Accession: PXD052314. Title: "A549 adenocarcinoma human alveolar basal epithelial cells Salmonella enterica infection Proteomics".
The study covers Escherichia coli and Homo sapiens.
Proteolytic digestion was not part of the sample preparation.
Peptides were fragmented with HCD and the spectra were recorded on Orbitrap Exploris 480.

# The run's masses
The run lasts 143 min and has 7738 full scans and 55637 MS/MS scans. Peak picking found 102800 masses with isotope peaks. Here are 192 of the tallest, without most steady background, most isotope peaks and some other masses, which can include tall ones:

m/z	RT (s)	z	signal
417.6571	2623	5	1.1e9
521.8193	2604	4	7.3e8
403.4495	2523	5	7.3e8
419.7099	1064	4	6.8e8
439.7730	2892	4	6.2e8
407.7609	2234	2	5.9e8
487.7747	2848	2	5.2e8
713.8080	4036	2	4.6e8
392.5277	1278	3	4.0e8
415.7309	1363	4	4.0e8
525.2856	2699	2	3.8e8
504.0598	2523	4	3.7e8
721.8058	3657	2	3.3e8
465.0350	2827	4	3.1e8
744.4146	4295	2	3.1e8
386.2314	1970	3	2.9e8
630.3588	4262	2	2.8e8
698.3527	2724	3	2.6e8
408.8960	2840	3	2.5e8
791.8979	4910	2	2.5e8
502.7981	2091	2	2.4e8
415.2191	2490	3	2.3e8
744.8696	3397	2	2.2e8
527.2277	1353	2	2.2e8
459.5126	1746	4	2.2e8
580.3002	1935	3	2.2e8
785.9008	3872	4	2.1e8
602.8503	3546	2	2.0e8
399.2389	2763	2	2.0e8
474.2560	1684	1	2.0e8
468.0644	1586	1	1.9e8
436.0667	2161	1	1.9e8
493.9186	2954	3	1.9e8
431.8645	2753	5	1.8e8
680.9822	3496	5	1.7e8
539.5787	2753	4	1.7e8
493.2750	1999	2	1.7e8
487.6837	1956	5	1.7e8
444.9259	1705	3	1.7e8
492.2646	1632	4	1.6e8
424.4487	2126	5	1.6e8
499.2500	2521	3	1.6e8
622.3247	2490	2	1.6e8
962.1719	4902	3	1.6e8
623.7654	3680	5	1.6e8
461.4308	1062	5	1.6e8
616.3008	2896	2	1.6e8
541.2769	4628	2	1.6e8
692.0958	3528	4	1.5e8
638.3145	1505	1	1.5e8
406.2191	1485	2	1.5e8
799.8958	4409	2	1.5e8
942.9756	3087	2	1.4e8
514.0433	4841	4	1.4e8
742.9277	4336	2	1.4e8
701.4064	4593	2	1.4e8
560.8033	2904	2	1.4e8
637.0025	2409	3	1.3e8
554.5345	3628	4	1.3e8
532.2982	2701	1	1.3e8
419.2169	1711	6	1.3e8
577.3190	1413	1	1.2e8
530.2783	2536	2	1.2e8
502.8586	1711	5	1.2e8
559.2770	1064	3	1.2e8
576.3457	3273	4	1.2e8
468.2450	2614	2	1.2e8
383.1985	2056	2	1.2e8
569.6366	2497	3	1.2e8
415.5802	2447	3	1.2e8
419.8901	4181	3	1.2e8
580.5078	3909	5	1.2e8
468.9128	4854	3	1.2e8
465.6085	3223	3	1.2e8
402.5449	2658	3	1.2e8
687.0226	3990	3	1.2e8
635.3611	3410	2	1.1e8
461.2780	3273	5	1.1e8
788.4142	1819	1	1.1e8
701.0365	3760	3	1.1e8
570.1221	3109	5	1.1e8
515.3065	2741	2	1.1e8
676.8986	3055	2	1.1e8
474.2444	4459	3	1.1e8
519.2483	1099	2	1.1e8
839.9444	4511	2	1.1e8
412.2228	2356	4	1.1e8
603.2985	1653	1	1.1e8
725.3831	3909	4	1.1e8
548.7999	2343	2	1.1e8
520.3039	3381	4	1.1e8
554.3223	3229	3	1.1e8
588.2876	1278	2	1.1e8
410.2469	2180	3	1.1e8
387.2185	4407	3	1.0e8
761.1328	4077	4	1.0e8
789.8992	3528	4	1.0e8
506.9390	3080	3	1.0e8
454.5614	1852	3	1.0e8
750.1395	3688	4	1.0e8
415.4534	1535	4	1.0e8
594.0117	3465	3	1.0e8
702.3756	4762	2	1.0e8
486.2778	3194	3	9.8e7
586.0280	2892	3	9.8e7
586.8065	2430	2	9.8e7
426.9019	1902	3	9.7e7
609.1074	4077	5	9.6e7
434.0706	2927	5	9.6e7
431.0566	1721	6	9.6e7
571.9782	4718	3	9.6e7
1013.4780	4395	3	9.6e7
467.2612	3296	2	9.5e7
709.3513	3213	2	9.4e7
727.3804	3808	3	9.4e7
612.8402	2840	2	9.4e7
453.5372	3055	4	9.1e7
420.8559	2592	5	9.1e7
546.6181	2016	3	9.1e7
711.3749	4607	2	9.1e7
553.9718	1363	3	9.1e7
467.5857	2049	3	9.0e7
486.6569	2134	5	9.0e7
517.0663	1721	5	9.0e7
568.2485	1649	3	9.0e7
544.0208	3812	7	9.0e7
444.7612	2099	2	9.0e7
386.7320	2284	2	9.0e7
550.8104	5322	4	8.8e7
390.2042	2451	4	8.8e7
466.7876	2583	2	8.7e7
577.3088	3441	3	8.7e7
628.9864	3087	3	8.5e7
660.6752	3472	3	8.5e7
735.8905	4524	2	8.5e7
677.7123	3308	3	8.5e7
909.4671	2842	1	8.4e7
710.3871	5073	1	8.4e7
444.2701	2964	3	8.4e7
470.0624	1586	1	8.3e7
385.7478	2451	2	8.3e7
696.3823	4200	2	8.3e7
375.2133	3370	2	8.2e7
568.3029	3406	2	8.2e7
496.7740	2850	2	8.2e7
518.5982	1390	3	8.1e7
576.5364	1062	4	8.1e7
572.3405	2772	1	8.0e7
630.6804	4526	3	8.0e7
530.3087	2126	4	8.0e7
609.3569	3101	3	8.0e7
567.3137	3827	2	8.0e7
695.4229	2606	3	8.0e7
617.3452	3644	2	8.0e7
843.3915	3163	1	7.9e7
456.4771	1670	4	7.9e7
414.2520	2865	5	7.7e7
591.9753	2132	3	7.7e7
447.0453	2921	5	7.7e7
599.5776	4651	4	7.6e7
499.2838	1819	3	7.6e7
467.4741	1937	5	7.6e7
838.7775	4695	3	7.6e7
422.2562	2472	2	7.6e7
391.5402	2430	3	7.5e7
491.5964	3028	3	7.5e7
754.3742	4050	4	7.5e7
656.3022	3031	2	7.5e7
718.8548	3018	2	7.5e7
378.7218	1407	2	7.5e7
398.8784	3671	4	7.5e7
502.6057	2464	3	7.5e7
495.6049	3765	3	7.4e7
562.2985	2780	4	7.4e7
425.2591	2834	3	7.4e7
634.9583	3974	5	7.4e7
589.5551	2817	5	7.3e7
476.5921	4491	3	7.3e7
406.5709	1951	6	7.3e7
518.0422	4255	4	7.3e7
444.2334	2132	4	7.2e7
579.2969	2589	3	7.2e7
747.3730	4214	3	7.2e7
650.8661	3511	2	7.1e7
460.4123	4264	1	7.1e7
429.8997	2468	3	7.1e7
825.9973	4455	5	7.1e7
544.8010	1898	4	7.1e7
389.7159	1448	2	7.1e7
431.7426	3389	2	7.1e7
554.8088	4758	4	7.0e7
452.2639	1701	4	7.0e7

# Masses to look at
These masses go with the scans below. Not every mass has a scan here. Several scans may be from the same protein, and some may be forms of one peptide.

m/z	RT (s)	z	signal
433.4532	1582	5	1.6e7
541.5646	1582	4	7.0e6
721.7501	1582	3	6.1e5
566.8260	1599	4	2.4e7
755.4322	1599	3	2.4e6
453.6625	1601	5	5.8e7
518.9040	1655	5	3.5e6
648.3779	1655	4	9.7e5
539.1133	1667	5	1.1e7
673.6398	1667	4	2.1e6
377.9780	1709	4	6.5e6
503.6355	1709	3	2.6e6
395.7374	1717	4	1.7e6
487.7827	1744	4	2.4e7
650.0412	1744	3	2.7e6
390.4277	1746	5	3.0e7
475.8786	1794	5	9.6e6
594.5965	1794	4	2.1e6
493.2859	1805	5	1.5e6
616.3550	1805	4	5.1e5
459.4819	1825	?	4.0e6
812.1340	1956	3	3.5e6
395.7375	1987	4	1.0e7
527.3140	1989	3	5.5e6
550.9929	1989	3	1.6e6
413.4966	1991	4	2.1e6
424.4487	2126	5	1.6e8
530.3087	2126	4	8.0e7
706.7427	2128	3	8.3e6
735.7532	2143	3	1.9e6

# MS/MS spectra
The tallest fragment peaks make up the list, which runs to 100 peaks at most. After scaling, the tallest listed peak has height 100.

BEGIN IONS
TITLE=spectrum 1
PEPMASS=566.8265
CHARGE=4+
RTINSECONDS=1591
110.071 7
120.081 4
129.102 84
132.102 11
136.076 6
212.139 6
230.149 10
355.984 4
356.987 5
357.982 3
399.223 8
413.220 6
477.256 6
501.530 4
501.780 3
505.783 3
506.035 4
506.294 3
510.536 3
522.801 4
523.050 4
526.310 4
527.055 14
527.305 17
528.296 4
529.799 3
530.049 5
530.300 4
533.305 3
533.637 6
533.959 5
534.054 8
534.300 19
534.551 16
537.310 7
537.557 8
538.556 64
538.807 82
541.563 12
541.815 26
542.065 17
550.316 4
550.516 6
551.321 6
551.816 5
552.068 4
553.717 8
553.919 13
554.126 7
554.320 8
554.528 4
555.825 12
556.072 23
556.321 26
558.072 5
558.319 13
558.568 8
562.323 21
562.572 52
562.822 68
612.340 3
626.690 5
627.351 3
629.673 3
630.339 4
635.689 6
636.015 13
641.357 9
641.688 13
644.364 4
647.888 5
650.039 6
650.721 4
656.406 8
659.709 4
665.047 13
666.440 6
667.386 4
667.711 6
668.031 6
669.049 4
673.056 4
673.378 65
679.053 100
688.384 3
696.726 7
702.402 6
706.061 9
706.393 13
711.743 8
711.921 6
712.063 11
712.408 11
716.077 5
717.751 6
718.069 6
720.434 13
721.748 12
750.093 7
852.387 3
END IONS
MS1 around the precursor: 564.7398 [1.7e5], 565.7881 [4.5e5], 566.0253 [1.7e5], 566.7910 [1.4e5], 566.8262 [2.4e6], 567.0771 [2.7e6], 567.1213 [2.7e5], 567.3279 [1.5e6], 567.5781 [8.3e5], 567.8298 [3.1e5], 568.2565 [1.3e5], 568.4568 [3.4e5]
Top candidate: TKSGRSAHQVARYRPRAPII
Conf.: very likely, 95%
Source protein: Pyruvate kinase PKM (PKM, P14618)
Peak annotations:
- imm H, 110.071
- y1, 132.102
- imm Y, 136.076
- b2-H2O, 212.139
- b2, 230.149
- b8++, 413.220
- b9++, 477.256
- y13+++, 526.310
- b5, 530.300
- y19++++, 541.563
- y19++++ isotope, 541.815
- y19++++ 2nd isotope, 542.065
- parent-H2O++++, 562.323
- parent-NH3++++, 562.572
- parent-NH3++++ isotope, 562.822
- b17+++, 641.688
- y11-NH3++, 647.888
- y17+++, 650.039
- y11++, 656.406
- y6, 666.440
- y18+++, 679.053
- b7, 688.384
- b19+++, 711.743
- y12-NH3++, 711.921
- y12++, 720.434
- y19+++, 721.748

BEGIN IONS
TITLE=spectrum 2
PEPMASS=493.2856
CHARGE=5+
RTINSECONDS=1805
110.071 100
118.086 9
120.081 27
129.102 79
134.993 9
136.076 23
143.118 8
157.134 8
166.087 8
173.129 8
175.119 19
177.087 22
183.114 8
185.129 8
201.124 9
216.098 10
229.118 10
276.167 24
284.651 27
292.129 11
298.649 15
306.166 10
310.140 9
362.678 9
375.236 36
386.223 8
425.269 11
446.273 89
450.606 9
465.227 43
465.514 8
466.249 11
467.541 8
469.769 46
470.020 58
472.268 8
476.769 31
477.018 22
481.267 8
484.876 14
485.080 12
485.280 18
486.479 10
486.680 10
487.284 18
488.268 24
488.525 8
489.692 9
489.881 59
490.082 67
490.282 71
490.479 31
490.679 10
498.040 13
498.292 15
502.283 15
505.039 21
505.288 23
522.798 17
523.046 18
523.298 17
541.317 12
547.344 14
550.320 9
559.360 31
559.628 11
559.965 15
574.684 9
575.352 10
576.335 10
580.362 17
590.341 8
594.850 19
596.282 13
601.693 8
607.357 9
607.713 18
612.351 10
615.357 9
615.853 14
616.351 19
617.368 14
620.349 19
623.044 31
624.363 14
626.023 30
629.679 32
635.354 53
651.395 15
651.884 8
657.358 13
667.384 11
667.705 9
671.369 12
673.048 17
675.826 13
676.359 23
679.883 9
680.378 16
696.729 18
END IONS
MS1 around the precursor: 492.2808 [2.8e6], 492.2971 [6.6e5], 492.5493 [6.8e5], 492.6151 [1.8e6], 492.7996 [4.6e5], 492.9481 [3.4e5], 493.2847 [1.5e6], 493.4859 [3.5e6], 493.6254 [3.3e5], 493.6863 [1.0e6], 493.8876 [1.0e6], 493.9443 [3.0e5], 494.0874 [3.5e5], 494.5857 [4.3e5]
Top candidate: SGRSAHQVARYRPRAPIIAVTR
Conf.: very likely, 90%
Source protein: Pyruvate kinase PKM (PKM, P14618)
Peak annotations:
- imm H, 110.071
- imm Y, 136.076
- y1, 175.119
- y2, 276.167
- b6++, 298.649
- b7++, 362.678
- y3, 375.236
- y4, 446.273
- parent-NH3^5, 489.881
- parent-NH3^5 isotope, 490.082
- int. VARY, 490.282
- y10++, 547.344
- y5, 559.360
- y15+++, 580.362
- y16+++, 623.044
- b17+++, 635.354
- b18+++, 673.048
- b12-H2O++, 676.359
- b19+++, 696.729

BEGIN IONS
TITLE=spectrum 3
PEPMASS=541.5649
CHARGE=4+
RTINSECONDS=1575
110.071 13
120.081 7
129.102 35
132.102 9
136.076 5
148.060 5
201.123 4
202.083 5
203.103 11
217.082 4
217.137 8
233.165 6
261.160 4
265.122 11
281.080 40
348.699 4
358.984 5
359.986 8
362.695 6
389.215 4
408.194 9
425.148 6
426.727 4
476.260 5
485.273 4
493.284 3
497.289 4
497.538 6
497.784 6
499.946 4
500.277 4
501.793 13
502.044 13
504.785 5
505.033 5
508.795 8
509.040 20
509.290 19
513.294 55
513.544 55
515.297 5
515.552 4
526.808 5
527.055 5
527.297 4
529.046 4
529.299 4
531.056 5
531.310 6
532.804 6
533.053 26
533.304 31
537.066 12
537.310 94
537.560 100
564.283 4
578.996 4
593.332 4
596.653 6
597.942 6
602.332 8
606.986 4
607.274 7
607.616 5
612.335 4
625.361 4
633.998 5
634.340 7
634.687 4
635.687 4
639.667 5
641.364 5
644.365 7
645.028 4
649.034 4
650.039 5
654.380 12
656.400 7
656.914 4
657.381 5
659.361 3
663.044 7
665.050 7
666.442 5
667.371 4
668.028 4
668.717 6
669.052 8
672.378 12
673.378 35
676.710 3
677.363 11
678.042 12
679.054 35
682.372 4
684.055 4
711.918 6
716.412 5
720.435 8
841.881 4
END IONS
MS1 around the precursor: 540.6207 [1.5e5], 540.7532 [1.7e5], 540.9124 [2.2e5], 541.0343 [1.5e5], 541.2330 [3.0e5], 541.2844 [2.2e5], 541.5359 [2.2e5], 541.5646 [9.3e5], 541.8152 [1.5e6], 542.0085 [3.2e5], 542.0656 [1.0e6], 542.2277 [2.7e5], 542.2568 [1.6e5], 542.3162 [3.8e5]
Compared with scan 1, this peptide measures about 101.05 Da lighter. Recurring here: scan 1's y1, y6, y11++, y12++, y17+++ and y18+++. Moved by the same mass, divided by the ion's charge: that scan's b8++ to 362.695 (b7++ here), b9++ to 426.727 (b8++ here).
Top candidate: KSGRSAHQVARYRPRAPII
Conf.: very likely, 90%
Source protein: Pyruvate kinase PKM (PKM, P14618)
Peak annotations:
- imm H, 110.071
- y1, 132.102
- imm Y, 136.076
- b7++, 362.695
- b8++, 426.727
- b9++, 476.260
- b13+++, 499.946
- b13+++ isotope, 500.277
- parent-H2O++++, 537.066
- parent-NH3++++, 537.310
- parent-NH3++++ isotope, 537.560
- y15+++, 578.996
- y17+++, 650.039
- y11++, 656.400
- y6, 666.442
- b18+++, 678.042
- y18+++, 679.054
- y12-NH3++, 711.918
- y12++, 720.435

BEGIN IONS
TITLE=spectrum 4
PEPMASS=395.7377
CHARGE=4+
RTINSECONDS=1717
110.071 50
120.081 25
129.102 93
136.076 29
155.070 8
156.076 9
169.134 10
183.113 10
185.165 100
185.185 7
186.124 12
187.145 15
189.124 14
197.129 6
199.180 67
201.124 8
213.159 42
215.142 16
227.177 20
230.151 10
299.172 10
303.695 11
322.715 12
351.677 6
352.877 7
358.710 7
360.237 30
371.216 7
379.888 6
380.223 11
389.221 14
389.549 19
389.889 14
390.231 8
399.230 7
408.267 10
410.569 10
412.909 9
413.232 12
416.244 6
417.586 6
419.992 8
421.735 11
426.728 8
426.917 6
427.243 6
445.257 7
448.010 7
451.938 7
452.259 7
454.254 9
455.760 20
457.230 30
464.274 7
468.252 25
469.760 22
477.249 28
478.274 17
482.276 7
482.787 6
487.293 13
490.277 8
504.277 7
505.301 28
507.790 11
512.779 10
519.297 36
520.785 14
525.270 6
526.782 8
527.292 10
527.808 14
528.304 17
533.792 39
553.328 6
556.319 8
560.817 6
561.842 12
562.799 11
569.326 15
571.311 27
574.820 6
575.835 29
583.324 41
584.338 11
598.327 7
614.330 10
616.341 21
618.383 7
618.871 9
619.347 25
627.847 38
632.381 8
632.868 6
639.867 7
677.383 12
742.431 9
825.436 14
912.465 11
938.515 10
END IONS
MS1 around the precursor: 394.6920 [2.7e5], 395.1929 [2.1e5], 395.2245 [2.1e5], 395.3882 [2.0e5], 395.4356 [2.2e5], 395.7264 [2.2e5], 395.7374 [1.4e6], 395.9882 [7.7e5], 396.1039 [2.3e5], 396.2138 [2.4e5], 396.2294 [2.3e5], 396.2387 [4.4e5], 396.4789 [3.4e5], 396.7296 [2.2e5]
Top candidate: IIVLTKSGRSAHQVA
Conf.: near certain, 99%
Source protein: Pyruvate kinase PKM (PKM, P14618)
Peak annotations:
- imm H, 110.071
- y2, 189.124
- a2, 199.180
- b2, 227.177
- y3-H2O, 299.172
- y10++, 520.785
- y11-NH3++, 562.799
- y11++, 571.311
- y12++, 627.847
- b12++, 632.381
- y13++, 677.383
- y8, 825.436
- y9, 912.465

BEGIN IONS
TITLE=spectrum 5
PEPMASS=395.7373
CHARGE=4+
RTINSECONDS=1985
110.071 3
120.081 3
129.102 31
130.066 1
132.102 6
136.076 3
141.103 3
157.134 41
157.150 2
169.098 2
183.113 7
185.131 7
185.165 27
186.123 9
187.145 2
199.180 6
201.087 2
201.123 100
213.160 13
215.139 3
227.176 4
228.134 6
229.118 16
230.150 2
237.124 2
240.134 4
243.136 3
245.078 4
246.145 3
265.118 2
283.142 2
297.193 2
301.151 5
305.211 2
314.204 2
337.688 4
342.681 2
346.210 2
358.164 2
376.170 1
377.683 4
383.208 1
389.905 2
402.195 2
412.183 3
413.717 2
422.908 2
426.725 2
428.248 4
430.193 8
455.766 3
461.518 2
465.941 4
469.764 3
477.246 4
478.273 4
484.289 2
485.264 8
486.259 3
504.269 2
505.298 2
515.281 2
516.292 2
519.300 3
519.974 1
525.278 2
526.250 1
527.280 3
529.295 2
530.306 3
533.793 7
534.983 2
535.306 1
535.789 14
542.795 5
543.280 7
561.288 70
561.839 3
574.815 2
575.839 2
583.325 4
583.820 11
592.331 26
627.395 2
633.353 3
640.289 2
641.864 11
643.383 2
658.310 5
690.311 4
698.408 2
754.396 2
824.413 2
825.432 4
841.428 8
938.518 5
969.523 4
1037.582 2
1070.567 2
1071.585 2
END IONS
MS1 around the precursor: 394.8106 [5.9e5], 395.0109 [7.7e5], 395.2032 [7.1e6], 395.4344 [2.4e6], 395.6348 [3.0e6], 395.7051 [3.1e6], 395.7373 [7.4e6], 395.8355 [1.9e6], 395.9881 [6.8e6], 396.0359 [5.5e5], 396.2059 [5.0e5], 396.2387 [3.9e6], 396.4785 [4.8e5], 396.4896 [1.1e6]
Top candidate: AIIVLTKSGRSAHQV
Conf.: near certain, 99%
Source protein: Pyruvate kinase PKM (PKM, P14618)
Peak annotations:
- imm H, 110.071
- a2, 157.134
- b2, 185.131
- y2-H2O, 228.134
- y2-NH3, 229.118
- y2, 246.145
- y3, 383.208
- y12+++, 428.248
- y13+++, 465.941
- y9++, 485.264
- y10-NH3++, 527.280
- y10++, 535.789
- y11-H2O++, 583.325
- y11-NH3++, 583.820
- y11++, 592.331
- y12-NH3++, 633.353
- y12++, 641.864
- y13++, 698.408
- y7, 754.396
- y8, 841.428
- y9, 969.523
- y10, 1070.567

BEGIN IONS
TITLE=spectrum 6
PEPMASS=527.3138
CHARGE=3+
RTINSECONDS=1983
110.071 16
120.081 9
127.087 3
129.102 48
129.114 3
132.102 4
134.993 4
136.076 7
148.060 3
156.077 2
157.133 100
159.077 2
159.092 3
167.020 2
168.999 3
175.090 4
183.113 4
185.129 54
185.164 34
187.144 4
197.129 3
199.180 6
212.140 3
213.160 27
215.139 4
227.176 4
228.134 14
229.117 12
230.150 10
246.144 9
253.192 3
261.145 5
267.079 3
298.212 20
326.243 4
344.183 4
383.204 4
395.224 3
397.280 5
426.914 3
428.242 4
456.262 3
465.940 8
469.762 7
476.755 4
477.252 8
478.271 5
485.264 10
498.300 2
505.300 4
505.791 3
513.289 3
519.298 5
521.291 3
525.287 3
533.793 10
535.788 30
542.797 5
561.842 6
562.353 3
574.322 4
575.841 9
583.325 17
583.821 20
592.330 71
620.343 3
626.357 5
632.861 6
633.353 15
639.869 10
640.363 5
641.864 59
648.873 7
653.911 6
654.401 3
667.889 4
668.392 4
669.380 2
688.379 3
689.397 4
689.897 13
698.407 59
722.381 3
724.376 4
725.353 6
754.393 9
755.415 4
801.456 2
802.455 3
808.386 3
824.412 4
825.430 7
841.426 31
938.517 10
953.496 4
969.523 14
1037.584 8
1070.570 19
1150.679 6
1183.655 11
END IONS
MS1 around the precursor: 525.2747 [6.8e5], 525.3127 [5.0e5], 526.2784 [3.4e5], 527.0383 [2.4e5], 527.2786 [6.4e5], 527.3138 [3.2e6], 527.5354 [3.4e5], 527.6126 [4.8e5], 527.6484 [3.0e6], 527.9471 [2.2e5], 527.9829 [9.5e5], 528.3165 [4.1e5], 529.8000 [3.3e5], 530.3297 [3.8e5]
The same neutral mass as scan 5, at another charge and at about the same time. The peaks in common include scan 5's y9++, y10, y10++, y11++, y12++, y12+++, y13++ and y13+++.
Top candidate: AIIVLTKSGRSAHQV
Conf.: near certain, 99%
Source protein: Pyruvate kinase PKM (PKM, P14618)
Peak annotations:
- imm H, 110.071
- imm R, 129.114
- a2, 157.133
- int. SA, 159.077
- b2, 185.129
- int. IV-CO, 185.164
- int. LT-CO, 187.144
- int. LT-H2O, 197.129
- int. II-CO, 199.180
- int. TK-H2O, 212.140
- int. IV, 213.160
- int. LT, 215.139
- int. II, 227.176
- y2-H2O, 228.134
- y2-NH3, 229.117
- int. TK, 230.150
- y2, 246.144
- b3, 298.212
- int. IIV, 326.243
- y3, 383.204
- b4, 397.280
- y12+++, 428.242
- y13+++, 465.940
- y9-NH3++, 476.755
- y9++, 485.264
- y10++, 535.788
- y11-H2O++, 583.325
- y11-NH3++, 583.821
- y11++, 592.330
- y12-H2O++, 632.861
- y12-NH3++, 633.353
- y12++, 641.864
- y13-H2O++, 689.397
- y13-NH3++, 689.897
- y13++, 698.407
- y7, 754.393
- y8, 841.426
- y9, 969.523
- y10, 1070.570
- y11, 1183.655

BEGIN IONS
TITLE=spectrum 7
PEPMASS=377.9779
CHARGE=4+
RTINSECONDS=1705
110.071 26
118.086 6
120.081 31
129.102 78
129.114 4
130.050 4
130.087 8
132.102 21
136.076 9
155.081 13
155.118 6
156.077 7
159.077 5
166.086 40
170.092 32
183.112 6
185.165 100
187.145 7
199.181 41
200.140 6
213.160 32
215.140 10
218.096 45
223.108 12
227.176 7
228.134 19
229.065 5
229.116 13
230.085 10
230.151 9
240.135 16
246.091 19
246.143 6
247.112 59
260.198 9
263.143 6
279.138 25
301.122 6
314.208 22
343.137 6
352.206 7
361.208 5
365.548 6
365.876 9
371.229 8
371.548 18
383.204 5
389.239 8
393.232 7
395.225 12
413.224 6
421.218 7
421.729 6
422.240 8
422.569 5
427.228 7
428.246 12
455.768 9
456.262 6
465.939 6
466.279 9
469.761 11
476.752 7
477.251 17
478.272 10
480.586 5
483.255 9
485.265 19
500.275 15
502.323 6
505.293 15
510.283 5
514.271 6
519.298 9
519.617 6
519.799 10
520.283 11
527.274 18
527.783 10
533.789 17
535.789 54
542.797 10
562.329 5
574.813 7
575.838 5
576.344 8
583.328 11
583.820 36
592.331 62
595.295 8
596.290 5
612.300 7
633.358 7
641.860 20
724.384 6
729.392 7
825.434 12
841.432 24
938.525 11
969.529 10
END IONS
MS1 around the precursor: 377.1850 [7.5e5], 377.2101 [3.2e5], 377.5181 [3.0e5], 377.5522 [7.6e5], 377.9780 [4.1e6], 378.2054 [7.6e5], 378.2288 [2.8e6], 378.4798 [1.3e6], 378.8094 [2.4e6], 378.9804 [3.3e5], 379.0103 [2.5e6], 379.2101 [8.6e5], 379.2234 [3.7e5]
Compared with scan 6, the neutral mass is about 71.04 Da lighter. The peaks in common include scan 6's y8, y9, y9++, y10++, y11++, y12++, y12+++ and y13+++. Shifted by that mass: scan 6's b3 to 227.176 (b2 here).
Top candidate: IIVLTKSGRSAHQV
Conf.: near certain, 99%
Source protein: Pyruvate kinase PKM (PKM, P14618)
Peak annotations:
- imm H, 110.071
- y1, 118.086
- imm R, 129.114
- a2, 199.181
- b2, 227.176
- y2-H2O, 228.134
- y2-NH3, 229.116
- y2, 246.143
- int. VLT, 314.208
- y3, 383.204
- y11+++, 395.225
- y8++, 421.218
- y12+++, 428.246
- y13+++, 465.939
- y9-NH3++, 476.752
- y9++, 485.265
- y10-NH3++, 527.274
- y10++, 535.789
- y11-H2O++, 583.328
- y11-NH3++, 583.820
- y11++, 592.331
- y12-NH3++, 633.358
- y12++, 641.860
- y8, 841.432
- y9, 969.529

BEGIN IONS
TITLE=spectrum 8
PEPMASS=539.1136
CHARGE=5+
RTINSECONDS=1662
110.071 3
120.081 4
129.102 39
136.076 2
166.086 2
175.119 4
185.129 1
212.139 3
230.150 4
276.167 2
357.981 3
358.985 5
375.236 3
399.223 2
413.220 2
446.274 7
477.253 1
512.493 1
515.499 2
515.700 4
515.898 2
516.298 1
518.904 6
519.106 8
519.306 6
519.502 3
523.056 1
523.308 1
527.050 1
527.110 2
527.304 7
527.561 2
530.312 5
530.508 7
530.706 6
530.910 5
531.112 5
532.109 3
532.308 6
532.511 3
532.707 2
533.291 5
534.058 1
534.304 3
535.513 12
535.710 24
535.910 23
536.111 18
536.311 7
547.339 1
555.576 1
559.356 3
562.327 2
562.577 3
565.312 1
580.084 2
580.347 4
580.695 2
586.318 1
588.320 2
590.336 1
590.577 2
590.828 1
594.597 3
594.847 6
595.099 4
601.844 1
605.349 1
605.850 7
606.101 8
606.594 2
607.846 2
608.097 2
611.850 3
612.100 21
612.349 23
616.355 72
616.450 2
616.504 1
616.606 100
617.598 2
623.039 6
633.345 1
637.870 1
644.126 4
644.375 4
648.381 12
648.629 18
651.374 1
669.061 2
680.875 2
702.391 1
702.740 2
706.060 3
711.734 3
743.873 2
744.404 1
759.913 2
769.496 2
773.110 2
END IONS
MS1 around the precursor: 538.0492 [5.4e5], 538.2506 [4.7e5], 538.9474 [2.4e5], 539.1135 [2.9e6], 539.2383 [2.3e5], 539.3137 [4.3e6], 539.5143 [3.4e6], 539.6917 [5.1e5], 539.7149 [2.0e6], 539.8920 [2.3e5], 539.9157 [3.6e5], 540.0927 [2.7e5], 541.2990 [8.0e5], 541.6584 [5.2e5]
Relative to scan 2, this peptide measures about 229.14 Da heavier. The peaks in common include scan 2's y1, y2, y3, y4, y5, y10++ and y16+++. Shifted by that mass, divided by the ion's charge: scan 2's b6++ to 413.220 (b8++ here), b7++ to 477.253 (b9++ here), b17+++ to 711.734 (b19+++ here), b19+++ to 773.110 (b21+++ here).
Top candidate: TKSGRSAHQVARYRPRAPIIAVTR
Conf.: very likely, 90%
Source protein: Pyruvate kinase PKM (PKM, P14618)
Peak annotations:
- imm H, 110.071
- imm Y, 136.076
- y1, 175.119
- b2-H2O, 212.139
- b2, 230.150
- y2, 276.167
- y3, 375.236
- b8++, 413.220
- y4, 446.274
- b9++, 477.253
- y23^5, 518.904
- y23^5 isotope, 519.106
- y23^5 2nd isotope, 519.306
- y23^5 3rd isotope, 519.502
- b5, 530.312
- parent-H2O^5, 535.513
- parent-NH3^5, 535.710
- parent-NH3^5 isotope, 535.910
- parent-NH3^5 2nd isotope, 536.111
- parent-NH3^5 3rd isotope, 536.311
- y10++, 547.339
- y5, 559.356
- y16+++, 623.039
- b19+++, 711.734
- y7, 769.496
- b21+++, 773.110

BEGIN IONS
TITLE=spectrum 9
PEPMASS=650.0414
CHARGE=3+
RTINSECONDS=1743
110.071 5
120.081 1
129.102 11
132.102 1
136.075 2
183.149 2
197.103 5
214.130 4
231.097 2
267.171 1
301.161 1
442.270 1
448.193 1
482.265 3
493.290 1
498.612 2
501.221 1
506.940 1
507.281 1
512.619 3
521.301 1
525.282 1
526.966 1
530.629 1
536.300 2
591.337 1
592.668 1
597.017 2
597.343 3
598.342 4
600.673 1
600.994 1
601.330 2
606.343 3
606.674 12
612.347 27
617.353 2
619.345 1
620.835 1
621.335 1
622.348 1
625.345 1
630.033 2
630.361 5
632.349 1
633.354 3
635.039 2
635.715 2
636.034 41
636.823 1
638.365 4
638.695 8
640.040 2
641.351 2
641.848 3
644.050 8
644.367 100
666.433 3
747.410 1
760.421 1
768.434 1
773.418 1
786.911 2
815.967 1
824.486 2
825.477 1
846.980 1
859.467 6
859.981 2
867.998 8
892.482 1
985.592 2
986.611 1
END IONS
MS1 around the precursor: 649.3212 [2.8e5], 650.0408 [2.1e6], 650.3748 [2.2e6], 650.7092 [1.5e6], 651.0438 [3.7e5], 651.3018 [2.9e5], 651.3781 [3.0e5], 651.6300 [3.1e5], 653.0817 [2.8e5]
Compared with scan 1, this peptide measures about 316.17 Da lighter. Shared peaks include that scan's y1 and y6. Moved by the same mass: scan 1's b5 to 214.130 (b2 here).
Top candidate: GRSAHQVARYRPRAPII
Conf.: very likely, 90%
Source protein: Pyruvate kinase PKM (PKM, P14618)
Peak annotations:
- imm H, 110.071
- y1, 132.102
- imm Y, 136.075
- b2-NH3, 197.103
- b2, 214.130
- b3, 301.161
- b9++, 482.265
- b11++, 641.848
- parent-NH3+++, 644.367
- y6, 666.433
- b13++, 768.434
- y14-NH3++, 815.967
- y14++, 824.486
- y15++, 867.998
- y8, 985.592

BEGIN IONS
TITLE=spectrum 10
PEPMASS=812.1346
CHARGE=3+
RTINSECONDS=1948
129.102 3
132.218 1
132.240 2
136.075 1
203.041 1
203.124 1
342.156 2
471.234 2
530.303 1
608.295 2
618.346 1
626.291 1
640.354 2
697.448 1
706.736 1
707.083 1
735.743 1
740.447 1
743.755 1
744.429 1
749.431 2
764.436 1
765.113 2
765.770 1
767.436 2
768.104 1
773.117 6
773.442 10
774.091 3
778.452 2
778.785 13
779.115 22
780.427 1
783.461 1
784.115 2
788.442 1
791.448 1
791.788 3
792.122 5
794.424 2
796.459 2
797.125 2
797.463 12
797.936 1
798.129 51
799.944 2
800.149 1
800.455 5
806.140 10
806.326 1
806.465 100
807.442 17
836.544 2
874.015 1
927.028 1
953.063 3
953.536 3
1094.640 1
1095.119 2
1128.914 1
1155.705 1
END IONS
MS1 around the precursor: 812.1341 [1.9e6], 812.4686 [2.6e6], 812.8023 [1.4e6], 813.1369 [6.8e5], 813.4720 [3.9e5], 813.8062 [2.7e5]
Against scan 1, this peptide measures about 170.11 Da heavier. Shared peaks include that scan's b5. Shifted by that mass, divided by the ion's charge: scan 1's y6 to 836.544 (y8 here), y19+++ to 778.452 (y21+++ here).
Top candidate: TKSGRSAHQVARYRPRAPIIAV
Conf.: toss-up, 60%
Alternative assignments: none of these (toss-up, 40%)
Source protein: Pyruvate kinase PKM (PKM, P14618), if the peptide is right
Peak annotations:
- imm Y, 136.075
- b5, 530.303
- b12++, 640.354
- y21+++, 778.452
- b14++, 799.944
- parent-H2O+++, 806.140
- parent-NH3+++, 806.465
- y8, 836.544
- y15++, 874.015
- y17++, 953.063
- b17-NH3++, 953.536
- y10, 1155.705

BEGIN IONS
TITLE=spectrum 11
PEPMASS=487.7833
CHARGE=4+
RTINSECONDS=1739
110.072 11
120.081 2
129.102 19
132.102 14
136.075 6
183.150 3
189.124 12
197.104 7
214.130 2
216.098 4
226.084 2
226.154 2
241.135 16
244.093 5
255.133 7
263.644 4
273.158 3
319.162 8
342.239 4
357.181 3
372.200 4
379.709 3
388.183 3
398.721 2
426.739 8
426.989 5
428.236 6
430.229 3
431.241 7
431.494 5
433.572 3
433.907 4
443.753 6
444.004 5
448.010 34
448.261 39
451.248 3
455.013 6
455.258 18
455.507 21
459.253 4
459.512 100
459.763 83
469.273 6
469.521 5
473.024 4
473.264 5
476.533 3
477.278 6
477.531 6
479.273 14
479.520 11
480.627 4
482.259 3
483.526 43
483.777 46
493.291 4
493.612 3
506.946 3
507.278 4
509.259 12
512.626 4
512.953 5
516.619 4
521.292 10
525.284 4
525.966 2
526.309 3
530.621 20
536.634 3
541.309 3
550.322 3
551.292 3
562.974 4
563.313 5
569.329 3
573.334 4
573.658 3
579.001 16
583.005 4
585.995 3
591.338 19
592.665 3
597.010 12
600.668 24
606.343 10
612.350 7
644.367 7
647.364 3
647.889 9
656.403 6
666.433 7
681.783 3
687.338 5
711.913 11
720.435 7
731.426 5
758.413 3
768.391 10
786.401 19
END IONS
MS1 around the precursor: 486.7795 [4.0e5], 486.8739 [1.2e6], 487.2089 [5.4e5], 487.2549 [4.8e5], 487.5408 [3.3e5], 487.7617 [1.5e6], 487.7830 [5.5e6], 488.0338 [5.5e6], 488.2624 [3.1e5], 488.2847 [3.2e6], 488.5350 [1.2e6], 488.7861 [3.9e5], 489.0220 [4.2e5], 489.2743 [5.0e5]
The same neutral mass as scan 9, at another charge and at about the same time. Recurring here: scan 9's b2, b9++, y1 and y6.
Top candidate: GRSAHQVARYRPRAPII
Conf.: near certain, 99%
Source protein: Pyruvate kinase PKM (PKM, P14618)
Peak annotations:
- imm H, 110.072
- y1, 132.102
- imm Y, 136.075
- b2-NH3, 197.104
- b2, 214.130
- b5++, 255.133
- b6++, 319.162
- y3, 342.239
- b4, 372.200
- b11+++, 428.236
- b9-H2O++, 473.264
- y12+++, 480.627
- b9++, 482.259
- parent-NH3++++, 483.526
- parent-NH3++++ isotope, 483.777
- b5, 509.259
- b13+++, 512.626
- y13+++, 526.309
- y15+++, 579.001
- b16+++, 606.343
- y11-NH3++, 647.889
- y11++, 656.403
- y6, 666.433
- y12-NH3++, 711.913
- y12++, 720.435

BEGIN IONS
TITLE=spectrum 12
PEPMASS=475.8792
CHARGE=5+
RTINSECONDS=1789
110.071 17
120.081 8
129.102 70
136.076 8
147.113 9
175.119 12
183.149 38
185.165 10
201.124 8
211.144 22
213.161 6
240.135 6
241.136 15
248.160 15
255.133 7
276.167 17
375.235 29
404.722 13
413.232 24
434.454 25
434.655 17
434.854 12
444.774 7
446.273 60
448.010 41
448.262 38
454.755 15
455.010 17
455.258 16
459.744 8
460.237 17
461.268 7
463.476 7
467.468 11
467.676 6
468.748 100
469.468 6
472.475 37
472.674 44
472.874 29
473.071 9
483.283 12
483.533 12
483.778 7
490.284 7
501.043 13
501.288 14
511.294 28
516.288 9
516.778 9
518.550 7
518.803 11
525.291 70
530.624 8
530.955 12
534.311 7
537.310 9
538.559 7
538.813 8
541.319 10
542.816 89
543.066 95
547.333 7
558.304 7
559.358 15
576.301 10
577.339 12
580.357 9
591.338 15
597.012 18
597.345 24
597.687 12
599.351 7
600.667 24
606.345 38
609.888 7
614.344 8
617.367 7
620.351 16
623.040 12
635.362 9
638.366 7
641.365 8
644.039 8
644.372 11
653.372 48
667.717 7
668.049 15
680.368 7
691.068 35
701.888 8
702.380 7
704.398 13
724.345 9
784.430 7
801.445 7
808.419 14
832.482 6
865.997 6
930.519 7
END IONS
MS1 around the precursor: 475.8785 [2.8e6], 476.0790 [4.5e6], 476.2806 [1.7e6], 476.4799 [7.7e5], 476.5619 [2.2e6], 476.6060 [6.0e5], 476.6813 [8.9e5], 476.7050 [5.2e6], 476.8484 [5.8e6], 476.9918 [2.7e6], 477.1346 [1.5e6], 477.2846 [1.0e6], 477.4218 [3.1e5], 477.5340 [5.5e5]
Against scan 2, this peptide measures about 87.03 Da lighter. Shared peaks include scan 2's y1, y2, y3, y4, y5, y15+++ and y16+++. Moved by the same mass, divided by the ion's charge: that scan's b6++ to 255.133 (b5++ here), b17+++ to 606.345 (b16+++ here), b18+++ to 644.039 (b17+++ here), b19+++ to 667.717 (b18+++ here).
Top candidate: GRSAHQVARYRPRAPIIAVTR
Conf.: very likely, 85%
Alternative assignments: none of these (long shot, 15%)
Source protein: Pyruvate kinase PKM (PKM, P14618)
Peak annotations:
- imm H, 110.071
- imm Y, 136.076
- y1, 175.119
- b5++, 255.133
- y2, 276.167
- y3, 375.235
- y4, 446.273
- parent-NH3^5, 472.475
- parent-NH3^5 isotope, 472.674
- parent-NH3^5 2nd isotope, 472.874
- parent-NH3^5 3rd isotope, 473.071
- y14+++, 547.333
- y5, 559.358
- y15+++, 580.357
- b16+++, 606.345
- y16+++, 623.040
- b17+++, 644.039
- b17+++ isotope, 644.372
- b18+++, 667.717
- b18+++ isotope, 668.049

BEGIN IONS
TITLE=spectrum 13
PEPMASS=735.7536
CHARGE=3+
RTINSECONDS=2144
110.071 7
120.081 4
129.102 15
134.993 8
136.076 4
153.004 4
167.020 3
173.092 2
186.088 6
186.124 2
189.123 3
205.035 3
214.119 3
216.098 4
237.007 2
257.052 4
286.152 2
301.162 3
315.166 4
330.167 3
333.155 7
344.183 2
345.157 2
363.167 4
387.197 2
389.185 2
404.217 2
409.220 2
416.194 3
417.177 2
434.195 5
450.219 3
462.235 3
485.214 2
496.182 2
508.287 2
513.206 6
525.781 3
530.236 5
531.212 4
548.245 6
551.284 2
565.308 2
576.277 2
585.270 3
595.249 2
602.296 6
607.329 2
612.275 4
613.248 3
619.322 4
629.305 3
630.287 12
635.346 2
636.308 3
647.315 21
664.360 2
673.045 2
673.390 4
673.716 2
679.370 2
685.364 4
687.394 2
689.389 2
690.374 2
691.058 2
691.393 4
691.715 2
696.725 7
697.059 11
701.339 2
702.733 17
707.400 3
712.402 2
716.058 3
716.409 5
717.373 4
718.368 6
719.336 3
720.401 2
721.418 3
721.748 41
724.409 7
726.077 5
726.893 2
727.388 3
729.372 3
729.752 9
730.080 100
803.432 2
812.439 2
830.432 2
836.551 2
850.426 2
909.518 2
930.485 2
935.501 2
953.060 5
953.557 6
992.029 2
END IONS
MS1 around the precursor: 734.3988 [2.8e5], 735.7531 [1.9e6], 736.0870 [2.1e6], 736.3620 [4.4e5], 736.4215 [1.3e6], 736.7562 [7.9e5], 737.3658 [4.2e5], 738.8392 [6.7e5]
Top candidate: SGRSAHQVARYRPRAPIIAV
Conf.: long shot, 35%
Alternative assignments: none of these (likely, 65%)
Source protein: Pyruvate kinase PKM (PKM, P14618), if the peptide is right
Peak annotations:
- imm H, 110.071
- imm Y, 136.076
- b4-NH3++, 186.088
- y2, 189.123
- b3, 301.162
- b10++, 525.781
- b12++, 685.364
- parent-H2O+++, 729.752
- parent-NH3+++, 730.080
- b14-NH3++, 803.432

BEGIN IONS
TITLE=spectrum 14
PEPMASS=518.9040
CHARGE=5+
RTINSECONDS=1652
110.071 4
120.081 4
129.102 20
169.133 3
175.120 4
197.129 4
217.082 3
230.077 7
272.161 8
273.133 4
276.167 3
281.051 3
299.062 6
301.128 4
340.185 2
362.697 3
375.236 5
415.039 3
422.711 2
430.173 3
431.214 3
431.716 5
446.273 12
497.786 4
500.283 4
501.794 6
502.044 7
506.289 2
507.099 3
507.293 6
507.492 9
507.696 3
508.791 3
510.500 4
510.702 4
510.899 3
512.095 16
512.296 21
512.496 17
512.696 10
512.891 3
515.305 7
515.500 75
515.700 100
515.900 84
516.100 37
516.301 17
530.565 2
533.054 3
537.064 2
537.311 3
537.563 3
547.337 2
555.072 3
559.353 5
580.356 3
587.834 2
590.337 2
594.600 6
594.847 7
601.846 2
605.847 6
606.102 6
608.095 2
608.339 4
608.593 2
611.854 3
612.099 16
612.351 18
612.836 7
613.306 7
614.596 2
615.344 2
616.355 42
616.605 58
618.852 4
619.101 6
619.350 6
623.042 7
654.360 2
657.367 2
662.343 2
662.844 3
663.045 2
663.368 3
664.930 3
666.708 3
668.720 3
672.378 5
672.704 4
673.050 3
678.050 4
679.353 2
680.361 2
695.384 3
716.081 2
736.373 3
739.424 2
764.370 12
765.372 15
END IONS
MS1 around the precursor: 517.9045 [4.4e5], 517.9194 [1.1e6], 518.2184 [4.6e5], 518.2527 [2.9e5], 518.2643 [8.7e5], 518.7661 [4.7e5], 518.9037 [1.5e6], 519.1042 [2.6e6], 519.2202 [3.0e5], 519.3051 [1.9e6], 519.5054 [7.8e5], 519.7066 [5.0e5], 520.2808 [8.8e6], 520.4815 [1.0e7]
Compared with scan 8, this peptide measures about 101.05 Da lighter. Recurring here: that scan's y1, y2, y3, y4, y5, y10++ and y16+++. Moved by the same mass, divided by the ion's charge: scan 8's b8++ to 362.697 (b7++ here), b19+++ to 678.050 (b18+++ here), b21+++ to 739.424 (b20+++ here).
Top candidate: KSGRSAHQVARYRPRAPIIAVTR
Conf.: very likely, 90%
Source protein: Pyruvate kinase PKM (PKM, P14618)
Peak annotations:
- imm H, 110.071
- y1, 175.120
- y2, 276.167
- b7++, 362.697
- y3, 375.236
- y4, 446.273
- parent-H2O^5, 515.305
- parent-NH3^5, 515.500
- parent-NH3^5 isotope, 515.700
- parent-NH3^5 2nd isotope, 515.900
- parent-NH3^5 3rd isotope, 516.100
- y10++, 547.337
- y5, 559.353
- y15+++, 580.356
- y16+++, 623.042
- b12-H2O++, 662.343
- b12-NH3++, 662.844
- y17+++, 668.720
- b18+++, 678.050
- b20+++, 739.424

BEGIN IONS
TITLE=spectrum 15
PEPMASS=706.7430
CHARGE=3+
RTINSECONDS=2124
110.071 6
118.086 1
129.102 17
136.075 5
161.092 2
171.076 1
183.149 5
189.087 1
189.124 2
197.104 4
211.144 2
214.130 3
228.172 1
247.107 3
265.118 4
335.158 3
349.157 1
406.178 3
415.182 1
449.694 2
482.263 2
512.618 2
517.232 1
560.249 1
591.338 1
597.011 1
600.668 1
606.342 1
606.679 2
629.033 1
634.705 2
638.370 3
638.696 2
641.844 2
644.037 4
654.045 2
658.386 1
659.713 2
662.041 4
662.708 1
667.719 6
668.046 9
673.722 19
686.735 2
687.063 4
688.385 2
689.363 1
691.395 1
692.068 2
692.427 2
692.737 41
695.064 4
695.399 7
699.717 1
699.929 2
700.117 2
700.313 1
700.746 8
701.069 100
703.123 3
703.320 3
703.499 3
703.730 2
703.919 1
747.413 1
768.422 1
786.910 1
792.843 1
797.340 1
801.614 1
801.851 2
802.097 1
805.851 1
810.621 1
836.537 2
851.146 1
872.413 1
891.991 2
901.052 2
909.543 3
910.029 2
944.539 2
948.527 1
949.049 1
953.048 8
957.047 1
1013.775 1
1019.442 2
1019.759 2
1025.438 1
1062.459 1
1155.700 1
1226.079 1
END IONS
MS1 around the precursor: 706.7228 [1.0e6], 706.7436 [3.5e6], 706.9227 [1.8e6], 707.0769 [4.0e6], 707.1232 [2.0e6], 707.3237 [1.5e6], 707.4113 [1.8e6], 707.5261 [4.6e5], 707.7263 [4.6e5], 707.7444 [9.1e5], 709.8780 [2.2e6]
Against scan 11, this peptide measures about 170.10 Da heavier. The peaks in common include that scan's b2 and b9++. Shifted by that mass: that scan's y6 to 836.537 (y8 here).
Top candidate: GRSAHQVARYRPRAPIIAV
Conf.: very likely, 90%
Source protein: Pyruvate kinase PKM (PKM, P14618)
Peak annotations:
- imm H, 110.071
- y1, 118.086
- imm Y, 136.075
- int. PI-CO, 183.149
- y2, 189.124
- b2-NH3, 197.104
- int. PI, 211.144
- b2, 214.130
- b9++, 482.263
- b11++, 641.844
- parent-H2O+++, 700.746
- parent-NH3+++, 701.069
- b13++, 768.422
- y8, 836.537
- y16++, 909.543
- y17-NH3++, 944.539
- y17++, 953.048
- b17-NH3++, 957.047
- y10, 1155.700

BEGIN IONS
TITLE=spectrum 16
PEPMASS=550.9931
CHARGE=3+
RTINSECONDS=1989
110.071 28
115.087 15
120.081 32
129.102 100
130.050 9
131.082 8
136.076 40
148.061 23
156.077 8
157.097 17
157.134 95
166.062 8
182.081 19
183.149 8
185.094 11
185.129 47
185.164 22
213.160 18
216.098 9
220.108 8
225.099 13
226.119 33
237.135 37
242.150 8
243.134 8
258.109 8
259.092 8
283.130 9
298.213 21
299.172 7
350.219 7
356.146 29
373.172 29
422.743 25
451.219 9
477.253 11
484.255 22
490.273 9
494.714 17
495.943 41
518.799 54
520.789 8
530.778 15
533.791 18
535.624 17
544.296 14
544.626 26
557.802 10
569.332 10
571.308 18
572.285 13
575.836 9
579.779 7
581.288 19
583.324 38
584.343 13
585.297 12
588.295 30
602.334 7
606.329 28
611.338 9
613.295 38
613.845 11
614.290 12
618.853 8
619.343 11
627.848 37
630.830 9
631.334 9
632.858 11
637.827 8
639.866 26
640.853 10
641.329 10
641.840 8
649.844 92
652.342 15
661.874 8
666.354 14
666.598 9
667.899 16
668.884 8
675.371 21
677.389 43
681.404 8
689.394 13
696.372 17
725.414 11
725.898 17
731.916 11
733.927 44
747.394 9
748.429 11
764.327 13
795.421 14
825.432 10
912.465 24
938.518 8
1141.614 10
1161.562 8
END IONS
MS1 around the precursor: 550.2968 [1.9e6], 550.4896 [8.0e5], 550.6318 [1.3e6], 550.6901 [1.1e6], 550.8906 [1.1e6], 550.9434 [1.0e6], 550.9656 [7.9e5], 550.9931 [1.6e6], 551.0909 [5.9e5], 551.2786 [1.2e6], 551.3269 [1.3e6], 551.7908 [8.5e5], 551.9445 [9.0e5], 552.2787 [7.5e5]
Compared with scan 4, this peptide measures about 71.04 Da heavier. Shared peaks include that scan's y8, y9, y10++, y11++, y12++ and y13++. Shifted by that mass, divided by the ion's charge: that scan's b2 to 298.213 (b3 here), b12++ to 667.899 (b13++ here).
Top candidate: AIIVLTKSGRSAHQVA
Conf.: near certain, 99%
Source protein: Pyruvate kinase PKM (PKM, P14618)
Peak annotations:
- imm H, 110.071
- a2, 157.134
- b2, 185.129
- b3, 298.213
- y3-H2O, 299.172
- y10++, 520.789
- y11++, 571.308
- y12-NH3++, 619.343
- y12++, 627.848
- b13++, 667.899
- y13++, 677.389
- y14-NH3++, 725.414
- y14++, 733.927
- y8, 825.432
- y9, 912.465
- y11, 1141.614

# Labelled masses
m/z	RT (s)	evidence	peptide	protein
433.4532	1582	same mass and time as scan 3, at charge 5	KSGRSAHQVARYRPRAPII	PKM
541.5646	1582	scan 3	KSGRSAHQVARYRPRAPII	PKM
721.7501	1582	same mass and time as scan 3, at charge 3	KSGRSAHQVARYRPRAPII	PKM
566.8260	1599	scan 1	TKSGRSAHQVARYRPRAPII	PKM
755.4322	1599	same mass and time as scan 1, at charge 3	TKSGRSAHQVARYRPRAPII	PKM
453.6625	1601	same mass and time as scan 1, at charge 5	TKSGRSAHQVARYRPRAPII	PKM
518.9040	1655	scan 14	KSGRSAHQVARYRPRAPIIAVTR	PKM
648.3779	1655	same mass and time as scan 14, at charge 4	KSGRSAHQVARYRPRAPIIAVTR	PKM
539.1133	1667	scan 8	TKSGRSAHQVARYRPRAPIIAVTR	PKM
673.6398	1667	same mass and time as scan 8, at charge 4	TKSGRSAHQVARYRPRAPIIAVTR	PKM
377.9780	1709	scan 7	IIVLTKSGRSAHQV	PKM
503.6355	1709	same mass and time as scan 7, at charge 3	IIVLTKSGRSAHQV	PKM
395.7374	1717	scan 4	IIVLTKSGRSAHQVA	PKM
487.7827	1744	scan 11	GRSAHQVARYRPRAPII	PKM
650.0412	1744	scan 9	GRSAHQVARYRPRAPII	PKM
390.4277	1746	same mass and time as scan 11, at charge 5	GRSAHQVARYRPRAPII	PKM
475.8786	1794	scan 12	GRSAHQVARYRPRAPIIAVTR	PKM
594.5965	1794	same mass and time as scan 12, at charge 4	GRSAHQVARYRPRAPIIAVTR	PKM
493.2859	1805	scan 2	SGRSAHQVARYRPRAPIIAVTR	PKM
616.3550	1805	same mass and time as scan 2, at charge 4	SGRSAHQVARYRPRAPIIAVTR	PKM
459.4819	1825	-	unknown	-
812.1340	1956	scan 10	TKSGRSAHQVARYRPRAPIIAV (uncertain)	PKM, if the peptide is right
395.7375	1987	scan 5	AIIVLTKSGRSAHQV	PKM
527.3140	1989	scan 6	AIIVLTKSGRSAHQV	PKM
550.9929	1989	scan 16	AIIVLTKSGRSAHQVA	PKM
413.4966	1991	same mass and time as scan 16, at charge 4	AIIVLTKSGRSAHQVA	PKM
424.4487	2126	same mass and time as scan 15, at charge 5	GRSAHQVARYRPRAPIIAV	PKM
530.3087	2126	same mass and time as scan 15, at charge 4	GRSAHQVARYRPRAPIIAV	PKM
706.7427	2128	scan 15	GRSAHQVARYRPRAPIIAV	PKM
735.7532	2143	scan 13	SGRSAHQVARYRPRAPIIAV (only a guess)	PKM, if the peptide is right

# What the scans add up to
- Scans 1, 2, 3, 4, 5, 6, 7, 8, 9, 11, 12, 14, 15 and 16: 12 peptides of Pyruvate kinase PKM (PKM, P14618). These scans cover residues 427-455 of its 531 residues. Scans 10 and 13 may belong here too.